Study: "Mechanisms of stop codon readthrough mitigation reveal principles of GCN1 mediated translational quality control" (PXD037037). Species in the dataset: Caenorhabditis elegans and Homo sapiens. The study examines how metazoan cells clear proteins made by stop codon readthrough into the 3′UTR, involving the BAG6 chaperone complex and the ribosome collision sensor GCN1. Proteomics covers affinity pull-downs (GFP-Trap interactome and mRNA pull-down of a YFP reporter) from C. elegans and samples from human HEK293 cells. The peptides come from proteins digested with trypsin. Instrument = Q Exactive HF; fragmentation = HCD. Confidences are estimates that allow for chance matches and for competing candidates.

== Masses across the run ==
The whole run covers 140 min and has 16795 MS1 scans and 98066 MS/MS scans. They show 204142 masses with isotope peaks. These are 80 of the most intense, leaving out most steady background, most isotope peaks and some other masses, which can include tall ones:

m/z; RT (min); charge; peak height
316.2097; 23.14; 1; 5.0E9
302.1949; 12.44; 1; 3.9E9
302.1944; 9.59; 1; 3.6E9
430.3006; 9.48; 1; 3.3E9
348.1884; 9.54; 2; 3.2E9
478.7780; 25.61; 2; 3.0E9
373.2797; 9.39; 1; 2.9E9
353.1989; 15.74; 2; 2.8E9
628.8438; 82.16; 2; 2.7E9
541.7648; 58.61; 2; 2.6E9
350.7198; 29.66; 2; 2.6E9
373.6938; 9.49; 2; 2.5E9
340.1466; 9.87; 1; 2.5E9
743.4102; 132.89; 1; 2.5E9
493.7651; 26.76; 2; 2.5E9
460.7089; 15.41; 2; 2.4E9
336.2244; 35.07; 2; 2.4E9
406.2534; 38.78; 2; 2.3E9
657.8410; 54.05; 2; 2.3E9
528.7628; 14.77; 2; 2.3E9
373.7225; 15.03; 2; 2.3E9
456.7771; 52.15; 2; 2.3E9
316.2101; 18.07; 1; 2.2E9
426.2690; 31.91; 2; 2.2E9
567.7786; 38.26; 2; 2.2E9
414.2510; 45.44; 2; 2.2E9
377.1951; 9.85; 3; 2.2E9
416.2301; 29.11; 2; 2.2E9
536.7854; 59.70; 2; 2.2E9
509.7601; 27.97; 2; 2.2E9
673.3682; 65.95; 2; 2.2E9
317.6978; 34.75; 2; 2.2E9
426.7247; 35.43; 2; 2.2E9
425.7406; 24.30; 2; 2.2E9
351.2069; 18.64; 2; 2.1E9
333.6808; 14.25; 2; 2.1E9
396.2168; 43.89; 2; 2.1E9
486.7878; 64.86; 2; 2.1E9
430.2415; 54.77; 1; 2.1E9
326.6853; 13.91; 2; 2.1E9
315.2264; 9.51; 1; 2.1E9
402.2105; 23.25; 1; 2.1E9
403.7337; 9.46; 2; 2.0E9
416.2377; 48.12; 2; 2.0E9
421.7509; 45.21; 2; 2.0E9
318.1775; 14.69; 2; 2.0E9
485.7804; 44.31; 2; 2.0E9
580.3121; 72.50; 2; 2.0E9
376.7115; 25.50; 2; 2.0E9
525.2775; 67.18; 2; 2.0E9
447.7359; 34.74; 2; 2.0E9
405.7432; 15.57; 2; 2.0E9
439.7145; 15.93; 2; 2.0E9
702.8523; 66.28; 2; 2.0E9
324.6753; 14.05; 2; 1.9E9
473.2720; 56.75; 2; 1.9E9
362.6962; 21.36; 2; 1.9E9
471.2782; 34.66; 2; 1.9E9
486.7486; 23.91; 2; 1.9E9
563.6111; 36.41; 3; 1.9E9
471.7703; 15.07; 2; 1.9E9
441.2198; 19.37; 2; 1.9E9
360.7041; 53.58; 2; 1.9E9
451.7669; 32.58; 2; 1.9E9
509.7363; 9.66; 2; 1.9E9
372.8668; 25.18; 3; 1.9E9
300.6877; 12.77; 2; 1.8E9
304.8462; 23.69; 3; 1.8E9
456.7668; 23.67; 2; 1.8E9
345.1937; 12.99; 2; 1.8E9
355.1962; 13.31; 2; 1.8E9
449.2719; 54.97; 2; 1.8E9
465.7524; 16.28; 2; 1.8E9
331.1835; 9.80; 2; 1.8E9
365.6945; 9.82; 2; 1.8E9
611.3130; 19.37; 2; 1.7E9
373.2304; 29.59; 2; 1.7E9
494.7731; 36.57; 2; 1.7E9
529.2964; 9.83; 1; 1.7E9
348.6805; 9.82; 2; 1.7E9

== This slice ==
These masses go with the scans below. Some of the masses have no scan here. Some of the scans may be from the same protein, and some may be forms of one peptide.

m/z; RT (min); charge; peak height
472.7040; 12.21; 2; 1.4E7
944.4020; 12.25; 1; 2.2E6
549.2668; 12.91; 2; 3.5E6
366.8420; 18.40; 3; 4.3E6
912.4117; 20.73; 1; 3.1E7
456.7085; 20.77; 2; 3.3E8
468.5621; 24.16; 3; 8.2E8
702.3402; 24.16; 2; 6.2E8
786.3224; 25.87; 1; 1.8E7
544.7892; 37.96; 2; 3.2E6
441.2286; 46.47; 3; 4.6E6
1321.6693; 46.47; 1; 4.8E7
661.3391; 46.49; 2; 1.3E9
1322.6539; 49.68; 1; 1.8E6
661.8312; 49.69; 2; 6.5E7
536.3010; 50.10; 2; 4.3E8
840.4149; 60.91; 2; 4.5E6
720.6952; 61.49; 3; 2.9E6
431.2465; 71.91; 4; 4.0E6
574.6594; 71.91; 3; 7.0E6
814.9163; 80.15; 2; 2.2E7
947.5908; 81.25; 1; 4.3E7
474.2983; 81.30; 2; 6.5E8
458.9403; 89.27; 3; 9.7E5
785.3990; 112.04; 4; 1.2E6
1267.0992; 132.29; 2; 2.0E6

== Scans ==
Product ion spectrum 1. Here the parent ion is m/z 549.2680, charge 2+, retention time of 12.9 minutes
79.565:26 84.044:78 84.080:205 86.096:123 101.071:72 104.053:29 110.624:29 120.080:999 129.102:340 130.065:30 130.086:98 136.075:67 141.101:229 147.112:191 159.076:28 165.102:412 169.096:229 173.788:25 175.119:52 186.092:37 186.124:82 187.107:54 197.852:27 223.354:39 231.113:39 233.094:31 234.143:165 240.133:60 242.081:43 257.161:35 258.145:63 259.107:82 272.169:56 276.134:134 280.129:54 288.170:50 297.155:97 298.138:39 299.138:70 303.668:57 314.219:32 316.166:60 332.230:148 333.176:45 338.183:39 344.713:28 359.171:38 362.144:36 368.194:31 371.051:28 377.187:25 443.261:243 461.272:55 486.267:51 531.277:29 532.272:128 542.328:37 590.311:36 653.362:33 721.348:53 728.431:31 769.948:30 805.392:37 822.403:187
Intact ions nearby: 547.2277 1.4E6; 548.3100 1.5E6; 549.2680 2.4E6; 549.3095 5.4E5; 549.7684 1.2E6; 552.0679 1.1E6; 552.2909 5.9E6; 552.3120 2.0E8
Assigned peaks:
| m/z | ion |
|---|---|
| 147.112 | y1 +K |
| 332.230 | y2 +K(cam) |
| 461.272 | y3 +E |
| 590.311 | y4 +E |
| 721.348 | y5 +M |
| 822.403 | y6 +T |
| 276.134 | b2 +FQ |
| 377.187 | b3 +T |
| 129.102 | y1-H2O |
| 130.086 | y1-NH3 |
| 314.219 | y2-H2O |
| 443.261 | y3-H2O |
| 259.107 | b2-NH3 |
| 359.171 | b3-H2O |
| 84.044 | immonium E-H2O |
| 84.080 | immonium K-NH3 |
| 101.071 | immonium Q |
| 104.053 | immonium M |
| 120.080 | immonium F |
Sequences that fit:
1) FQTMEEK(cam)K (more likely than not)

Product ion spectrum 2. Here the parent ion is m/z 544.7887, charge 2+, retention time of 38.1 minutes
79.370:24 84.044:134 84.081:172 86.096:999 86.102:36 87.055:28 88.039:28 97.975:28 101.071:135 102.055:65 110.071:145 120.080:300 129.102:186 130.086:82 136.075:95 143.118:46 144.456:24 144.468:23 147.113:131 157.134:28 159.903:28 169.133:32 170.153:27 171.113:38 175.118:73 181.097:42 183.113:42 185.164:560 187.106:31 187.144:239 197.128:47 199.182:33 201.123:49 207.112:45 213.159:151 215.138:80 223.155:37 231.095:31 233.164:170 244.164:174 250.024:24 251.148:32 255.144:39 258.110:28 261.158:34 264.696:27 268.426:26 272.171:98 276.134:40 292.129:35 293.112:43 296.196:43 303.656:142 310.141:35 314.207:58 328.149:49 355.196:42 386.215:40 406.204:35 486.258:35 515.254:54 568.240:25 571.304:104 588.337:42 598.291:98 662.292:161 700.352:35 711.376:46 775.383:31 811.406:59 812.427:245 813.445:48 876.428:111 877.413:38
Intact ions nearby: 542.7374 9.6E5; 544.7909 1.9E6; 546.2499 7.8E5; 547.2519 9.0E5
Assigned peaks:
| m/z | ion |
|---|---|
| 175.118 | y1 +R |
| 272.171 | y2 +P |
| 386.215 | y3 +N |
| 515.254 | y4 +Q(deam) |
| 662.292 | y5 +M(ox) |
| 775.383 | y6 +I |
| 876.428 | y7 +T |
| 213.159 | b2 +VI |
| 314.207 | b3 +T |
| 255.144 | y2-NH3 |
| 598.291 | y5-CH4SO |
| 711.376 | y6-CH4SO |
| 812.427 | y7-CH4SO |
| 486.258 | y8-H2O²⁺ |
| 296.196 | b3-H2O |
| 185.164 | a2 |
| 86.096 | immonium L/I |
| 87.055 | immonium N |
Sequences that fit:
1) VITIM(ox)Q(deam)NPR (highly likely)
2) VITIM(ox)QN(deam)PR (less likely)

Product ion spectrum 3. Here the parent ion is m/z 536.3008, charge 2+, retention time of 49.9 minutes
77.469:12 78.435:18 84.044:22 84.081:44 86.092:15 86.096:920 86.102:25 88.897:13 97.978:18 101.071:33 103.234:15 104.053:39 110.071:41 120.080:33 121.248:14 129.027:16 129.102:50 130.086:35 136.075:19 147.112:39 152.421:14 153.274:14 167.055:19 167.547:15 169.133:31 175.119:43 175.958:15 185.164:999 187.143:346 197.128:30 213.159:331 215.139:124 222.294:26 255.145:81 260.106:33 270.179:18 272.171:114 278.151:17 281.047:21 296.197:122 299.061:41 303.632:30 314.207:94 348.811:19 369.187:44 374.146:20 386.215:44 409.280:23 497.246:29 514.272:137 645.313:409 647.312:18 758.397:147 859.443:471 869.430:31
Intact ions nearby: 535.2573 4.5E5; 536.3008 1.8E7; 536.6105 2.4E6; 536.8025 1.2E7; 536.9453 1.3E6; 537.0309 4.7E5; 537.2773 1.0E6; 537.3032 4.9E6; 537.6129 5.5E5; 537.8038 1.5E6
Relative to scan 2, this peptide measures about 16.98 Da lighter. Shared peaks include scan 2's b2, b3, y1, y2 and y3. Shifted by that mass: that scan's y5 to 645.313, y6 to 758.397, y7 to 859.443.
Assigned peaks:
| m/z | ion |
|---|---|
| 175.119 | y1 +R |
| 272.171 | y2 +P |
| 386.215 | y3 +N |
| 514.272 | y4 +Q |
| 645.313 | y5 +M |
| 758.397 | y6 +I |
| 859.443 | y7 +T |
| 213.159 | b2 +VI |
| 314.207 | b3 +T |
| 255.145 | y2-NH3 |
| 369.187 | y3-NH3 |
| 497.246 | y4-NH3 |
| 296.197 | b3-H2O |
| 409.280 | b4-H2O |
| 185.164 | a2 |
| 187.143 | internal IT-CO |
| 197.128 | internal IT-H2O |
| 215.139 | internal IT |
| 260.106 | internal MQ |
| 374.146 | internal MQN |
| 84.044 | immonium Q-NH3 |
| 86.096 | immonium L/I |
| 101.071 | immonium Q |
| 104.053 | immonium M |
Sequences that fit:
1) VITIMQNPR (almost certain)

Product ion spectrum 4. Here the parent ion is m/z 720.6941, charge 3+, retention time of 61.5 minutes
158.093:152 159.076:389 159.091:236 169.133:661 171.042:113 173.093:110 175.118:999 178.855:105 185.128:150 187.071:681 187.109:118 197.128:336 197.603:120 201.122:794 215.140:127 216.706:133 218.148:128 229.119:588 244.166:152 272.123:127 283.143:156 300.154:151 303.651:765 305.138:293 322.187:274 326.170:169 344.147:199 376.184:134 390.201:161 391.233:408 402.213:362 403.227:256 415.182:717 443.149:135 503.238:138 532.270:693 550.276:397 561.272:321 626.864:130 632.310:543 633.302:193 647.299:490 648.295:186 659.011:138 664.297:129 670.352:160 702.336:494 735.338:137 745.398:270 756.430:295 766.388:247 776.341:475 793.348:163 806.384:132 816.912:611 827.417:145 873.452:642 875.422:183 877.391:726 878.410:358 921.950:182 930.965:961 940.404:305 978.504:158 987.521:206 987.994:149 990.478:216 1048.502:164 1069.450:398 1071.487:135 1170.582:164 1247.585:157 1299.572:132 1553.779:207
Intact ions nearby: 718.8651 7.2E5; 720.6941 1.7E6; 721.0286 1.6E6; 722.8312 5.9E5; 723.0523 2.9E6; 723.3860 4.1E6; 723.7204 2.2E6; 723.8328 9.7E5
Assigned peaks:
| m/z | ion |
|---|---|
| 175.118 | y1 +R |
| 403.227 | y3 +VE |
| 532.270 | y4 +E |
| 647.299 | y5 +D |
| 776.341 | y6 +E |
| 877.391 | y7 +T |
| 990.478 | y8 +L |
| 1247.585 | y11 +AGE |
| 702.336 | y12²⁺ +R |
| 766.388 | y13²⁺ +K |
| 816.912 | y14²⁺ +T |
| 873.452 | y15²⁺ +L |
| 930.965 | y16²⁺ +D |
| 987.521 | y17²⁺ +I |
| 187.071 | b2 +AD |
| 300.154 | b3 +I |
| 415.182 | b4 +D |
| 158.093 | y1-NH3 |
| 921.950 | y16-H2O²⁺ |
| 978.504 | y17-H2O²⁺ |
| 806.384 | b15-NH3²⁺ |
| 159.076 | a2 |
| 197.128 | internal LT-H2O |
| 201.122 | internal DI-CO |
| 215.140 | internal LT |
| 229.119 | internal DI |
| 344.147 | internal DID |
Sequences that fit:
1) ADIDLTKRAGELTEDEVER (almost certain)

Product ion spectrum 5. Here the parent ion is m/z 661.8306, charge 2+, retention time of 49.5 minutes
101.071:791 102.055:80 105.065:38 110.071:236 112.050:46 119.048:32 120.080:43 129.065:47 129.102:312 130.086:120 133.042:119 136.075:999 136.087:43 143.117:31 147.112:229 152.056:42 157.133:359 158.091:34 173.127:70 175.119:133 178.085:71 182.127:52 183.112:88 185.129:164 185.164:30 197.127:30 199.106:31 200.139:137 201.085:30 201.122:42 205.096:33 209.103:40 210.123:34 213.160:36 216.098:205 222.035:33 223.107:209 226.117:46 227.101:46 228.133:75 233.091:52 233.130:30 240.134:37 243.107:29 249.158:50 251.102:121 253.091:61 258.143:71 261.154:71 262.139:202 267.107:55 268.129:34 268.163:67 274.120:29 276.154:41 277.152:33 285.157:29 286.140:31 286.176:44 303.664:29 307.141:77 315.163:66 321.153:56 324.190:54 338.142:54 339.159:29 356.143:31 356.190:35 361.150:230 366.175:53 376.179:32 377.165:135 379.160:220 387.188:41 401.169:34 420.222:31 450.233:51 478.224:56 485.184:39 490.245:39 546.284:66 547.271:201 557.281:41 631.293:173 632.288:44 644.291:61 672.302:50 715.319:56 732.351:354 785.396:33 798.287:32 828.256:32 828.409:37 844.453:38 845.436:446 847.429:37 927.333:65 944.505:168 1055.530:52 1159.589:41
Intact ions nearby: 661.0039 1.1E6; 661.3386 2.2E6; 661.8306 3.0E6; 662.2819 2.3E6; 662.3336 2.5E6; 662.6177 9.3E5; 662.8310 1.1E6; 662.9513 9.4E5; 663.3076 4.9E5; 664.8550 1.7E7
Assigned peaks:
| m/z | ion |
|---|---|
| 147.112 | y1 +K |
| 262.139 | y2 +N(deam) |
| 377.165 | y3 +D |
| 490.245 | y4 +L |
| 547.271 | y5 +G |
| 732.351 | y7 +AN |
| 845.436 | y8 +L |
| 944.505 | y9 +V |
| 1159.589 | y11 +SQ |
| 251.102 | b2 +YS |
| 379.160 | b3 +Q |
| 478.224 | b4 +V |
| 129.102 | y1-H2O |
| 130.086 | y1-NH3 |
| 644.291 | y6-NH3 |
| 715.319 | y7-NH3 |
| 828.409 | y8-NH3 |
| 1055.530 | y10-NH3 |
| 233.091 | b2-H2O |
| 361.150 | b3-H2O |
| 223.107 | a2 |
| 450.233 | a4 |
| 157.133 | internal LA-CO |
| 185.129 | internal LA |
| 185.164 | internal VL-CO |
| 200.139 | internal QV-CO |
| 213.160 | internal VL |
| 216.098 | internal SQ |
| 228.133 | internal QV |
| 243.107 | internal ANG |
| 285.157 | internal NGL |
| 286.140 | internal GLD |
| 315.163 | internal SQV |
| 356.190 | internal LANG |
| 101.071 | immonium Q |
| 136.075 | immonium Y |
Sequences that fit:
1) YSQVLANGLDN(deam)K (almost certain)

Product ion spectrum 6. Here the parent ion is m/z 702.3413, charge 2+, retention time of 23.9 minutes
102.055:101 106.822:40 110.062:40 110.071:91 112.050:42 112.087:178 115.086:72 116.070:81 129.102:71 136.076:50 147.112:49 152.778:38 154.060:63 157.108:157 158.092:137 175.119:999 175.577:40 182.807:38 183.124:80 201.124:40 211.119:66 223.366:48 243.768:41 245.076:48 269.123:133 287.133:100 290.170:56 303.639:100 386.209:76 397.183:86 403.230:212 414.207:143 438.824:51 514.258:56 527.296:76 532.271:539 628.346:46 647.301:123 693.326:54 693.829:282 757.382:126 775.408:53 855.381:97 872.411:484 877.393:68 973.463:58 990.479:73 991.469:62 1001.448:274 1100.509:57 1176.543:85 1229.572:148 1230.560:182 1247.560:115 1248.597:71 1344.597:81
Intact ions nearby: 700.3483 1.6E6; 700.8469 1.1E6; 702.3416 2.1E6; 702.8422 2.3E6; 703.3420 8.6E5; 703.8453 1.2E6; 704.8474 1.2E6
Compared with scan 4, this peptide measures about 756.39 Da lighter. The peaks in common include scan 4's y1, y3, y4, y5, y7, y8 and y11.
Assigned peaks:
| m/z | ion |
|---|---|
| 175.119 | y1 +R |
| 403.230 | y3 +VE |
| 532.271 | y4 +E |
| 647.301 | y5 +D |
| 877.393 | y7 +TE |
| 990.479 | y8 +L |
| 1176.543 | y10 +GE |
| 1247.560 | y11 +A |
| 414.207 | b4 |
| 527.296 | b5 +L |
| 628.346 | b6 +T |
| 757.382 | b7 +E |
| 872.411 | b8 +D |
| 1001.448 | b9 +E |
| 1100.509 | b10 +V |
| 1229.572 | b11 +E |
| 157.108 | y1-H2O |
| 158.092 | y1-NH3 |
| 287.133 | y2-NH3 |
| 386.209 | y3-NH3 |
| 514.258 | y4-H2O |
| 973.463 | y8-NH3 |
| 1230.560 | y11-NH3 |
| 211.119 | b2-NH3 |
| 397.183 | b4-NH3 |
| 855.381 | b8-NH3 |
| 693.326 | precursor-H2O²⁺ |
| 693.829 | precursor-NH3²⁺ |
| 245.076 | internal ED |
| 102.055 | immonium E |
| 112.087 | immonium R-NH3 |
Sequences that fit:
1) RAGELTEDEVER (almost certain)

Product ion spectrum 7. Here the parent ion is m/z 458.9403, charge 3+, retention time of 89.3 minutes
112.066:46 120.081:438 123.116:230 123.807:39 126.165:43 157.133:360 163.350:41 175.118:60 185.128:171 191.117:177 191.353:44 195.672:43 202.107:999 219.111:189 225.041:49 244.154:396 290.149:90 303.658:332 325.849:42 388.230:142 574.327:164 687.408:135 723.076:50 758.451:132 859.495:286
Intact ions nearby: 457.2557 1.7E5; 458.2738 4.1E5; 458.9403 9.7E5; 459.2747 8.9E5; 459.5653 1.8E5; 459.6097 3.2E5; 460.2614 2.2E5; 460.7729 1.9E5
Assigned peaks:
| m/z | ion |
|---|---|
| 175.118 | y1 +R |
| 388.230 | y4 +GVG |
| 574.327 | y5 +K(cm) |
| 687.408 | y6 +I |
| 758.451 | y7 +A |
| 859.495 | y8 +T |
| 185.128 | b2 +IA |
| 157.133 | a2 |
| 191.117 | internal AF-CO |
| 219.111 | internal AF |
| 290.149 | internal AFA |
| 120.081 | immonium F |
Sequences that fit:
1) IAFAITAIK(cm)GVGR (more likely than not)

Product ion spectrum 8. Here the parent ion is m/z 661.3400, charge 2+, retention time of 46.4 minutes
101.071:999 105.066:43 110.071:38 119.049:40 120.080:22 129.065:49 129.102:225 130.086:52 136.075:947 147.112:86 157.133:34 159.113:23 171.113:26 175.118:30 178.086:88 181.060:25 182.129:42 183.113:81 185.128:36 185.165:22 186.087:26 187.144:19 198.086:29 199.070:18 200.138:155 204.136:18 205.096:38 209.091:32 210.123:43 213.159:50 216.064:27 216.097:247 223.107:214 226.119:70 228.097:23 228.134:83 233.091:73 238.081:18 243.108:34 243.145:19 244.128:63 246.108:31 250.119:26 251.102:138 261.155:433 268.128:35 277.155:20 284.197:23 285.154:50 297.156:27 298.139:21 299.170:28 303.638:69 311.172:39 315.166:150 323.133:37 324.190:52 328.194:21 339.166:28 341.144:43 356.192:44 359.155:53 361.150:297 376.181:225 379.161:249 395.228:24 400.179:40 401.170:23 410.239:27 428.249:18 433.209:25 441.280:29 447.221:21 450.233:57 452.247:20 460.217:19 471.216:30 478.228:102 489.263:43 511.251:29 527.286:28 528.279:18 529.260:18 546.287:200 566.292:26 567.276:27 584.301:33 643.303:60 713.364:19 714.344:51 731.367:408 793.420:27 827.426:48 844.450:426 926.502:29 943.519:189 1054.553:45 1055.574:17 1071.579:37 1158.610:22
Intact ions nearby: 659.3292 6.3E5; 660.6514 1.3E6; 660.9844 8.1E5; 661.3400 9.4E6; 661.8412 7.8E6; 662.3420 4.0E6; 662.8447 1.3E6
Relative to scan 5, the neutral mass is about 0.98 Da lighter. The peaks in common include scan 5's b2, b3, b4 and y1. Shifted by that mass: that scan's y2 to 261.155, y3 to 376.181, y4 to 489.263, y5 to 546.287, y7 to 731.367.
Assigned peaks:
| m/z | ion |
|---|---|
| 147.112 | y1 +K |
| 261.155 | y2 +N |
| 376.181 | y3 +D |
| 489.263 | y4 +L |
| 546.287 | y5 +G |
| 731.367 | y7 +AN |
| 844.450 | y8 +L |
| 943.519 | y9 +V |
| 1071.579 | y10 +Q |
| 1158.610 | y11 +S |
| 251.102 | b2 +YS |
| 379.161 | b3 +Q |
| 478.228 | b4 +V |
| 129.102 | y1-H2O |
| 130.086 | y1-NH3 |
| 243.145 | y2-H2O |
| 244.128 | y2-NH3 |
| 359.155 | y3-NH3 |
| 528.279 | y5-H2O |
| 529.260 | y5-NH3 |
| 643.303 | y6-NH3 |
| 714.344 | y7-NH3 |
| 827.426 | y8-NH3 |
| 1054.553 | y10-NH3 |
| 527.286 | y10-H2O²⁺ |
| 233.091 | b2-H2O |
| 361.150 | b3-H2O |
| 460.217 | b4-H2O |
| 223.107 | a2 |
| 450.233 | a4 |
| 157.133 | internal LA-CO |
| 171.113 | internal GL |
| 185.128 | internal LA |
| 185.165 | internal VL-CO |
| 186.087 | internal AN |
| 198.086 | internal SQ-H2O |
| 200.138 | internal QV-CO |
| 213.159 | internal VL |
| 216.097 | internal SQ |
| 228.134 | internal QV |
| 243.108 | internal ANG |
| 284.197 | internal VLA |
| 285.154 | internal NGL |
| 297.156 | internal SQV-H2O |
| 299.170 | internal LAN |
| 315.166 | internal SQV |
| 356.192 | internal LANG |
| 400.179 | internal NGLD |
| 428.249 | internal SQVL |
| 101.071 | immonium Q |
| 136.075 | immonium Y |
Sequences that fit:
1) YSQVLANGLDNK (almost certain)

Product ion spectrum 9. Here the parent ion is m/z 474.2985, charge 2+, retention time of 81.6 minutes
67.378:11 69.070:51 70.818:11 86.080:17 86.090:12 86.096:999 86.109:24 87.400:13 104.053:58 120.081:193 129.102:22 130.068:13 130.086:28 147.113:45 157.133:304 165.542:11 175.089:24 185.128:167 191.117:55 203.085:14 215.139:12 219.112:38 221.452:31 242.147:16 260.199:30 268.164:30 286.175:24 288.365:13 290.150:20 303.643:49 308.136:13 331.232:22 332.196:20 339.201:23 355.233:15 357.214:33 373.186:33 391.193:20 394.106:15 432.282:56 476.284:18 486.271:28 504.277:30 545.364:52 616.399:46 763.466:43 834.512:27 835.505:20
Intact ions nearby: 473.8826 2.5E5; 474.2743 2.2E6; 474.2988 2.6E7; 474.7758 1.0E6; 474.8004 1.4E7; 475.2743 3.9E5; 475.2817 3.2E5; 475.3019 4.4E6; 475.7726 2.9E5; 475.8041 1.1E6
Assigned peaks:
| m/z | ion |
|---|---|
| 147.113 | y1 +K |
| 260.199 | y2 +I |
| 331.232 | y3 +A |
| 432.282 | y4 +T |
| 545.364 | y5 +I |
| 616.399 | y6 +A |
| 763.466 | y7 +F |
| 834.512 | y8 +A |
| 185.128 | b2 +IA |
| 332.196 | b3 +F |
| 129.102 | y1-H2O |
| 130.086 | y1-NH3 |
| 157.133 | a2 |
| 191.117 | internal AF-CO |
| 215.139 | internal IT |
| 219.112 | internal AF |
| 268.164 | internal AIT-H2O |
| 286.175 | internal AIT |
| 290.150 | internal AFA |
| 357.214 | internal AITA |
| 86.096 | immonium L/I |
| 120.081 | immonium F |
Sequences that fit:
1) IAFAITAIK (almost certain)

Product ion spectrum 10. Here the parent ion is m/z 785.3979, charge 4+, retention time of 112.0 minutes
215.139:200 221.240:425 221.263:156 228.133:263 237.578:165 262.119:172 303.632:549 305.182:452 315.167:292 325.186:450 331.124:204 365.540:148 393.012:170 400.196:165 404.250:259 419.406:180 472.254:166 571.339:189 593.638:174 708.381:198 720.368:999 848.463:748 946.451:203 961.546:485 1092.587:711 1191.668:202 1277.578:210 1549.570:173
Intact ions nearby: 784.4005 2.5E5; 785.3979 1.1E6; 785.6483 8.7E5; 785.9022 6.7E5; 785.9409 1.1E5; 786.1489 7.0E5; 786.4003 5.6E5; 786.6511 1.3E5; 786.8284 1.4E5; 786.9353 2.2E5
Assigned peaks:
| m/z | ion |
|---|---|
| 305.182 | y3 +GTK |
| 404.250 | y4 +V |
| 720.368 | y7 +GC(cam)V |
| 848.463 | y8 +K |
| 961.546 | y9 +L |
| 1092.587 | y10 +M |
| 1191.668 | y11 +V |
| 315.167 | b3 +SIN |
| 228.133 | internal IN |
| 262.119 | internal GGF |
| 325.186 | internal INP |
| 331.124 | internal TND |
| 400.196 | internal VHY |
| 472.254 | internal PLGGF |
Sequences that fit:
1) SINPLGGFVHYGEVTNDFVMLKGC(cam)VVGTK (highly likely)

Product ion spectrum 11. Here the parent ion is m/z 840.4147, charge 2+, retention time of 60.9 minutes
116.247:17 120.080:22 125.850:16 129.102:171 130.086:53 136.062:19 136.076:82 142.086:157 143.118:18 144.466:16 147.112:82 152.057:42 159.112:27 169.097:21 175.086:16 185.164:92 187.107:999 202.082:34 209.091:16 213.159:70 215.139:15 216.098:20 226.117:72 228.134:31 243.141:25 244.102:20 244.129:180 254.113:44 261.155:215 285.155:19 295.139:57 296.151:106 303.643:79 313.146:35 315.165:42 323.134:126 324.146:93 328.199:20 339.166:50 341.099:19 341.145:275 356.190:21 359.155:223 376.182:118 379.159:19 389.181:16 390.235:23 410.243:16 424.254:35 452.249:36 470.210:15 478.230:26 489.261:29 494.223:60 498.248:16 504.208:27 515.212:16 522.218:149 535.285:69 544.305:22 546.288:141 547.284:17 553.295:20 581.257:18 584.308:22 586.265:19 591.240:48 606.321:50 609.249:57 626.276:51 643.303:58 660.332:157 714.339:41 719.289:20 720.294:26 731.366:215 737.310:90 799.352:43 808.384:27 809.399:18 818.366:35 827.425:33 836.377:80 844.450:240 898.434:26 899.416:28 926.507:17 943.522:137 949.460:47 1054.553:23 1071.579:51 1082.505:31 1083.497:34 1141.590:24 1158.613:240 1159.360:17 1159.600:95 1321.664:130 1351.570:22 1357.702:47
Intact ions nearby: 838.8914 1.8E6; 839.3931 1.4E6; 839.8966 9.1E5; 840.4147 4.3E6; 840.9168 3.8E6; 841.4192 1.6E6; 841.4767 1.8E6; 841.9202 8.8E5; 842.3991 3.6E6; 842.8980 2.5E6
Against scan 8, this peptide measures about 358.15 Da heavier. The peaks in common include that scan's y3, y4, y5, y7, y8, y9, y10 and y11. Shifted by that mass: scan 8's b2 to 609.249 (b5 here), b3 to 737.310 (b6 here), b4 to 836.377 (b7 here).
Assigned peaks:
| m/z | ion |
|---|---|
| 147.112 | y1 +K |
| 261.155 | y2 +N |
| 376.182 | y3 +D |
| 489.261 | y4 +L |
| 546.288 | y5 +G |
| 660.332 | y6 +N |
| 731.366 | y7 +A |
| 844.450 | y8 +L |
| 943.522 | y9 +V |
| 1071.579 | y10 +Q |
| 1158.613 | y11 +S |
| 1321.664 | y12 +Y |
| 359.155 | b3 +DGK(cm) |
| 522.218 | b4 +Y |
| 609.249 | b5 +S |
| 737.310 | b6 +Q |
| 836.377 | b7 +V |
| 949.460 | b8 +L |
| 129.102 | y1-H2O |
| 130.086 | y1-NH3 |
| 244.129 | y2-NH3 |
| 643.303 | y6-NH3 |
| 714.339 | y7-NH3 |
| 827.425 | y8-NH3 |
| 1054.553 | y10-NH3 |
| 1141.590 | y11-NH3 |
| 341.145 | b3-H2O |
| 504.208 | b4-H2O |
| 591.240 | b5-H2O |
| 719.289 | b6-H2O |
| 818.366 | b7-H2O |
| 494.223 | a4 |
| 581.257 | a5 |
| 808.384 | a7 |
| 185.164 | internal VL-CO |
| 213.159 | internal VL |
| 216.098 | internal SQ |
| 228.134 | internal QV |
| 285.155 | internal NGL |
| 315.165 | internal SQV |
| 356.190 | internal LANG |
| 379.159 | internal YSQ |
| 478.230 | internal YSQV |
| 136.076 | immonium Y |
Sequences that fit:
1) DGK(cm)YSQVLANGLDNK (more likely than not)

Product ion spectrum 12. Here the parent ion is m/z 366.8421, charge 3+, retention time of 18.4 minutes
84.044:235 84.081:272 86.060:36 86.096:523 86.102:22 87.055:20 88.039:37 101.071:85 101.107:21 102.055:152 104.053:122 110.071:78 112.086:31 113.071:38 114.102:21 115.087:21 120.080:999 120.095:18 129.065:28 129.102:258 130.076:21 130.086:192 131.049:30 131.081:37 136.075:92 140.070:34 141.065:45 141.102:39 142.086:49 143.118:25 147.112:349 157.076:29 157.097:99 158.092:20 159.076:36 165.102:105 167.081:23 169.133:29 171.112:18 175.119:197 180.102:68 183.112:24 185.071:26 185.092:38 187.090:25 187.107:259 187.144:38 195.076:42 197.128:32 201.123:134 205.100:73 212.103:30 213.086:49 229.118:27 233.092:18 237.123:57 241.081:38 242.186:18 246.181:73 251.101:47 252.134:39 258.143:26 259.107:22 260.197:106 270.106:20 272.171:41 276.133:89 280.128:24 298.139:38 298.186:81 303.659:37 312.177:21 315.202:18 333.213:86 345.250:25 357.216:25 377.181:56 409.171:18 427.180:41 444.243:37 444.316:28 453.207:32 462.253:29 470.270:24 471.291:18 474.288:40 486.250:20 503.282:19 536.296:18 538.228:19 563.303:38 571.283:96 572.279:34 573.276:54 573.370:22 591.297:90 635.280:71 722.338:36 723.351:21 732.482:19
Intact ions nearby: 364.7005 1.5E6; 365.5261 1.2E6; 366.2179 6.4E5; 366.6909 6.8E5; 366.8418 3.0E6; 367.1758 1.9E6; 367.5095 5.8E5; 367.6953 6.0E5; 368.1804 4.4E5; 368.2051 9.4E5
Assigned peaks:
| m/z | ion |
|---|---|
| 147.112 | y1 +K |
| 333.213 | y2 +K(cm) |
| 462.253 | y3 +E |
| 591.297 | y4 +E |
| 722.338 | y5 +M |
| 276.133 | b2 +FQ |
| 377.181 | b3 +T |
| 129.102 | y1-H2O |
| 130.086 | y1-NH3 |
| 315.202 | y2-H2O |
| 444.243 | y3-H2O |
| 259.107 | b2-NH3 |
| 84.044 | immonium E-H2O |
| 84.081 | immonium K-NH3 |
| 101.071 | immonium Q |
| 101.107 | immonium K |
| 102.055 | immonium E |
| 104.053 | immonium M |
| 120.080 | immonium F |
Sequences that fit:
1) FQTMEEK(cm)K (more likely than not)

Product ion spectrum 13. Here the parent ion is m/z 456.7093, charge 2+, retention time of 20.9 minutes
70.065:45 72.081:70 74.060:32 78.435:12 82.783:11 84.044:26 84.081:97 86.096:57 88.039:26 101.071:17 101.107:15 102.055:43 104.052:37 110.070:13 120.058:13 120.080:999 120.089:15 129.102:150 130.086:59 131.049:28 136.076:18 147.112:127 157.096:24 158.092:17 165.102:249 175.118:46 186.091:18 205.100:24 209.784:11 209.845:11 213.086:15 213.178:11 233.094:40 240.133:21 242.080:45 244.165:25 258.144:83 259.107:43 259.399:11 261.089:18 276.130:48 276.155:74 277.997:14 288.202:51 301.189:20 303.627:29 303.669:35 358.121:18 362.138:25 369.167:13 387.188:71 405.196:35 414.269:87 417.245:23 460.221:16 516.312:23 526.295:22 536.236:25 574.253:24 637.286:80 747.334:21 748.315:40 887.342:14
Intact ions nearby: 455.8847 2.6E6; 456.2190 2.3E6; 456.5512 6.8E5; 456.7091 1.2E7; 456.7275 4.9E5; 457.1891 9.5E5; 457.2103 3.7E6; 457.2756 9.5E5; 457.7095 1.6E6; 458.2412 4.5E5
Assigned peaks:
| m/z | ion |
|---|---|
| 147.112 | y1 +K |
| 276.155 | y2 +E |
| 405.196 | y3 +E |
| 536.236 | y4 +M |
| 637.286 | y5 +T |
| 276.130 | b2 +FQ |
| 129.102 | y1-H2O |
| 130.086 | y1-NH3 |
| 258.144 | y2-H2O |
| 387.188 | y3-H2O |
| 747.334 | y6-H2O |
| 748.315 | y6-NH3 |
| 259.107 | b2-NH3 |
| 205.100 | internal TM-CO |
| 233.094 | internal TM |
| 261.089 | internal ME |
| 362.138 | internal TME |
| 74.060 | immonium T |
| 84.044 | immonium E-H2O |
| 84.081 | immonium K-NH3 |
| 101.071 | immonium Q |
| 101.107 | immonium K |
| 102.055 | immonium E |
| 104.052 | immonium M |
| 120.080 | immonium F |
Sequences that fit:
1) FQTMEEK (almost certain)

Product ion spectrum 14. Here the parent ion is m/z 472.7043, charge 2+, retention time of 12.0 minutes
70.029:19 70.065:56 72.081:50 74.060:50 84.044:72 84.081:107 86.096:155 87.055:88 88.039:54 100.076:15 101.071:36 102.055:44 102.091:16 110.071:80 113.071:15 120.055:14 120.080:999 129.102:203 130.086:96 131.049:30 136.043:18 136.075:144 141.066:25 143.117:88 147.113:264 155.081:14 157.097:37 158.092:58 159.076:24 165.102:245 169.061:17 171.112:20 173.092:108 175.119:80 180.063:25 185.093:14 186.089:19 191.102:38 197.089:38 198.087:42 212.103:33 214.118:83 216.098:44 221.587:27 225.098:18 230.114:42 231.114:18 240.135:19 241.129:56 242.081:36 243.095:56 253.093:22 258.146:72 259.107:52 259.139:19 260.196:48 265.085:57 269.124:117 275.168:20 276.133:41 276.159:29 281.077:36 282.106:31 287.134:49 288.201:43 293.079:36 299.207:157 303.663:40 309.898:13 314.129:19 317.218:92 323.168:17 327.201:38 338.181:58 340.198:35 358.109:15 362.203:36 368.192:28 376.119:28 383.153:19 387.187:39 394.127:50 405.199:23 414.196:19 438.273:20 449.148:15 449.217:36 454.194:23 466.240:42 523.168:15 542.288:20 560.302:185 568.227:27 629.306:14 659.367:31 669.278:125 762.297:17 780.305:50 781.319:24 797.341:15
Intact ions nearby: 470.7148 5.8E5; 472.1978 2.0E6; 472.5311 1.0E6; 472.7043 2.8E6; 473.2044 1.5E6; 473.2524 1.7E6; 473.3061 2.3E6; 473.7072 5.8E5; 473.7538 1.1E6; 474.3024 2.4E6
Compared with scan 13, this peptide measures about 31.99 Da heavier. Recurring here: scan 13's b2, y1, y2 and y3. Moved by the same mass: scan 13's y4 to 568.227, y5 to 669.278.
Assigned peaks:
| m/z | ion |
|---|---|
| 147.113 | y1 +K |
| 276.159 | y2 +E |
| 405.199 | y3 +E |
| 568.227 | y4 +M(diox) |
| 669.278 | y5 +T |
| 797.341 | y6 +Q |
| 276.133 | b2 +FQ |
| 129.102 | y1-H2O |
| 130.086 | y1-NH3 |
| 258.146 | y2-H2O |
| 387.187 | y3-H2O |
| 780.305 | y6-NH3 |
| 259.107 | b2-NH3 |
| 376.119 | internal TM(diox)E-H2O |
| 394.127 | internal TM(diox)E |
| 523.168 | internal TM(diox)EE |
| 74.060 | immonium T |
| 84.044 | immonium E-H2O |
| 84.081 | immonium K-NH3 |
| 101.071 | immonium Q |
| 102.055 | immonium E |
| 120.080 | immonium F |
Sequences that fit:
1) FQTM(diox)EEK (highly likely)

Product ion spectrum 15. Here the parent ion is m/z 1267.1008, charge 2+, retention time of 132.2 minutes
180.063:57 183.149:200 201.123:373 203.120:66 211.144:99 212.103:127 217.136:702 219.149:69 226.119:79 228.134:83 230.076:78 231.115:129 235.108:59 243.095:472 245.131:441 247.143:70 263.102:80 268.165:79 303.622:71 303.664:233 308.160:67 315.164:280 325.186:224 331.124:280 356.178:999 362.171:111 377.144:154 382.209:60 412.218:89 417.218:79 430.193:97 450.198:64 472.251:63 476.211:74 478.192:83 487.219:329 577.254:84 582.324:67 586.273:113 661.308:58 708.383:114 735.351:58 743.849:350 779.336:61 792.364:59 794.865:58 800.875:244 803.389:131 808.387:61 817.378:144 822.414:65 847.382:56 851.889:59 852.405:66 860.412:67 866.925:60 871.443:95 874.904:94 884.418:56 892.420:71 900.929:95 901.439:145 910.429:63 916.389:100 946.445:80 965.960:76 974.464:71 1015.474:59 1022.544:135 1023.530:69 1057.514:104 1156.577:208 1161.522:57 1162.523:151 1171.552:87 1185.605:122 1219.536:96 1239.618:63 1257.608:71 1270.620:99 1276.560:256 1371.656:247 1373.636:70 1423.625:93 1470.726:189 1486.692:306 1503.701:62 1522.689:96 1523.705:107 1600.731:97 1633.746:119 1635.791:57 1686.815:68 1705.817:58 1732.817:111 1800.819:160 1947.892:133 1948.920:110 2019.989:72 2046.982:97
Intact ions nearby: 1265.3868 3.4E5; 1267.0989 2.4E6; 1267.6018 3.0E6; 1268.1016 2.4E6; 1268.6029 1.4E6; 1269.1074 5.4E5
Assigned peaks: none
Sequences that fit: unassigned

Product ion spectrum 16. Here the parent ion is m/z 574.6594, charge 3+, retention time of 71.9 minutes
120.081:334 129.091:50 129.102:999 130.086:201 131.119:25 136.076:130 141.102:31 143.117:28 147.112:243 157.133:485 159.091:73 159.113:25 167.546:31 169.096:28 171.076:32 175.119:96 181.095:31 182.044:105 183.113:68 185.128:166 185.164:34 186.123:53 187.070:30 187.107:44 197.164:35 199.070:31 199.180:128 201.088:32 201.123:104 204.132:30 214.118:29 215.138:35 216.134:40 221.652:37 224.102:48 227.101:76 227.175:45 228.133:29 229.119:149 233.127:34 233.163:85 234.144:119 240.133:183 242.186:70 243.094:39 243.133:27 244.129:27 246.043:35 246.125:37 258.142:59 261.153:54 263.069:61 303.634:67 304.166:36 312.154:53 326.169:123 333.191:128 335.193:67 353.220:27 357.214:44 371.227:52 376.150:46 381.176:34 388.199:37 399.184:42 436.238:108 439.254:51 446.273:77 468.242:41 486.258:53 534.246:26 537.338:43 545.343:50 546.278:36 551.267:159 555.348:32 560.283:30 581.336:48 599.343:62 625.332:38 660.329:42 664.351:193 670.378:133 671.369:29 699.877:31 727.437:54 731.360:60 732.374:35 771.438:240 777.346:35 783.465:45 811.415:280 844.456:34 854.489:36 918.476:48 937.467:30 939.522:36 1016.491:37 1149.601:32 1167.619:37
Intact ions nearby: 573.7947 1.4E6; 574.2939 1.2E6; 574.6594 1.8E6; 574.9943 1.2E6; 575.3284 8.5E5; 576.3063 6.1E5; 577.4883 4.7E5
Assigned peaks:
| m/z | ion |
|---|---|
| 147.112 | y1 +K |
| 234.144 | y2 +S |
| 335.193 | y3 +T |
| 436.238 | y4 +T |
| 551.267 | y5 +D |
| 664.351 | y6 +I |
| 811.415 | y7 +F |
| 939.522 | y8 +K |
| 1167.619 | y10 +DL |
| 185.128 | b2 +AL |
| 555.348 | b5 +EKI |
| 670.378 | b6 +D |
| 783.465 | b7 +L |
| 129.102 | y1-H2O |
| 130.086 | y1-NH3 |
| 216.134 | y2-H2O |
| 534.246 | y5-NH3 |
| 1149.601 | y10-H2O |
| 537.338 | b5-H2O |
| 157.133 | a2 |
| 353.220 | internal LEK-H2O |
| 357.214 | internal KID |
| 371.227 | internal LEK |
| 486.258 | internal EKID |
| 120.081 | immonium F |
Sequences that fit:
1) ALEKIDLKFIDTTSK (almost certain)

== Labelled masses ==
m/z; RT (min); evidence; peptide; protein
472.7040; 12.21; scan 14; FQTM(diox)EEK; RPL3
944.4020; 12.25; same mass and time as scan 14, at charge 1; FQTM(diox)EEK; RPL3
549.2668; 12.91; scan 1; FQTMEEK(cam)K (uncertain); RPL3, if the peptide is right
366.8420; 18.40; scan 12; FQTMEEK(cm)K (uncertain); RPL3, if the peptide is right
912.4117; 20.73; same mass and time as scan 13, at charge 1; FQTMEEK; RPL3
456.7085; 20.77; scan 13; FQTMEEK; RPL3
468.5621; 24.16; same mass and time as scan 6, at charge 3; RAGELTEDEVER; RPS18
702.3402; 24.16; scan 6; RAGELTEDEVER; RPS18
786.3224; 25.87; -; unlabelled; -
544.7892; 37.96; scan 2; VITIM(ox)Q(deam)NPR (site uncertain); RPS18
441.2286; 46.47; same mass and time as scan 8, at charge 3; YSQVLANGLDNK; RPS18
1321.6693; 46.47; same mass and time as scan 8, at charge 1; YSQVLANGLDNK; RPS18
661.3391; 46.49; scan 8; YSQVLANGLDNK; RPS18
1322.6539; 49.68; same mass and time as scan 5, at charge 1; YSQVLANGLDN(deam)K; RPS18
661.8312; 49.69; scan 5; YSQVLANGLDN(deam)K; RPS18
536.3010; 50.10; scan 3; VITIMQNPR; RPS18
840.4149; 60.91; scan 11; DGK(cm)YSQVLANGLDNK (uncertain); RPS18, if the peptide is right
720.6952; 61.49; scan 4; ADIDLTKRAGELTEDEVER; RPS18
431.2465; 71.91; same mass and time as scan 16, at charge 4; ALEKIDLKFIDTTSK; RPL3
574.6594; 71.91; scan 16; ALEKIDLKFIDTTSK; RPL3
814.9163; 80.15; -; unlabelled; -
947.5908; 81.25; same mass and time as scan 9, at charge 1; IAFAITAIK; RPS18
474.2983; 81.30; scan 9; IAFAITAIK; RPS18
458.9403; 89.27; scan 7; IAFAITAIK(cm)GVGR (uncertain); RPS18, if the peptide is right
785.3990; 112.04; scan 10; SINPLGGFVHYGEVTNDFVMLKGC(cam)VVGTK; RPL3
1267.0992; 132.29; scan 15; unlabelled; -

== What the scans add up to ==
- Scans 2, 3, 4, 5, 6, 8 and 9: 5 peptides of Small ribosomal subunit protein uS13 (RPS18, P62269, Homo sapiens). These scans cover residues 26-34, 48-75 and 95-106 of its 152 residues. Scans 7 and 11 may belong here too.
- Scans 10, 13, 14 and 16: 3 peptides of Large ribosomal subunit protein uL3 (RPL3, P39023, Homo sapiens). These scans cover residues 313-341, 359-373 and 379-385 of its 403 residues. Scans 1 and 12 may belong here too.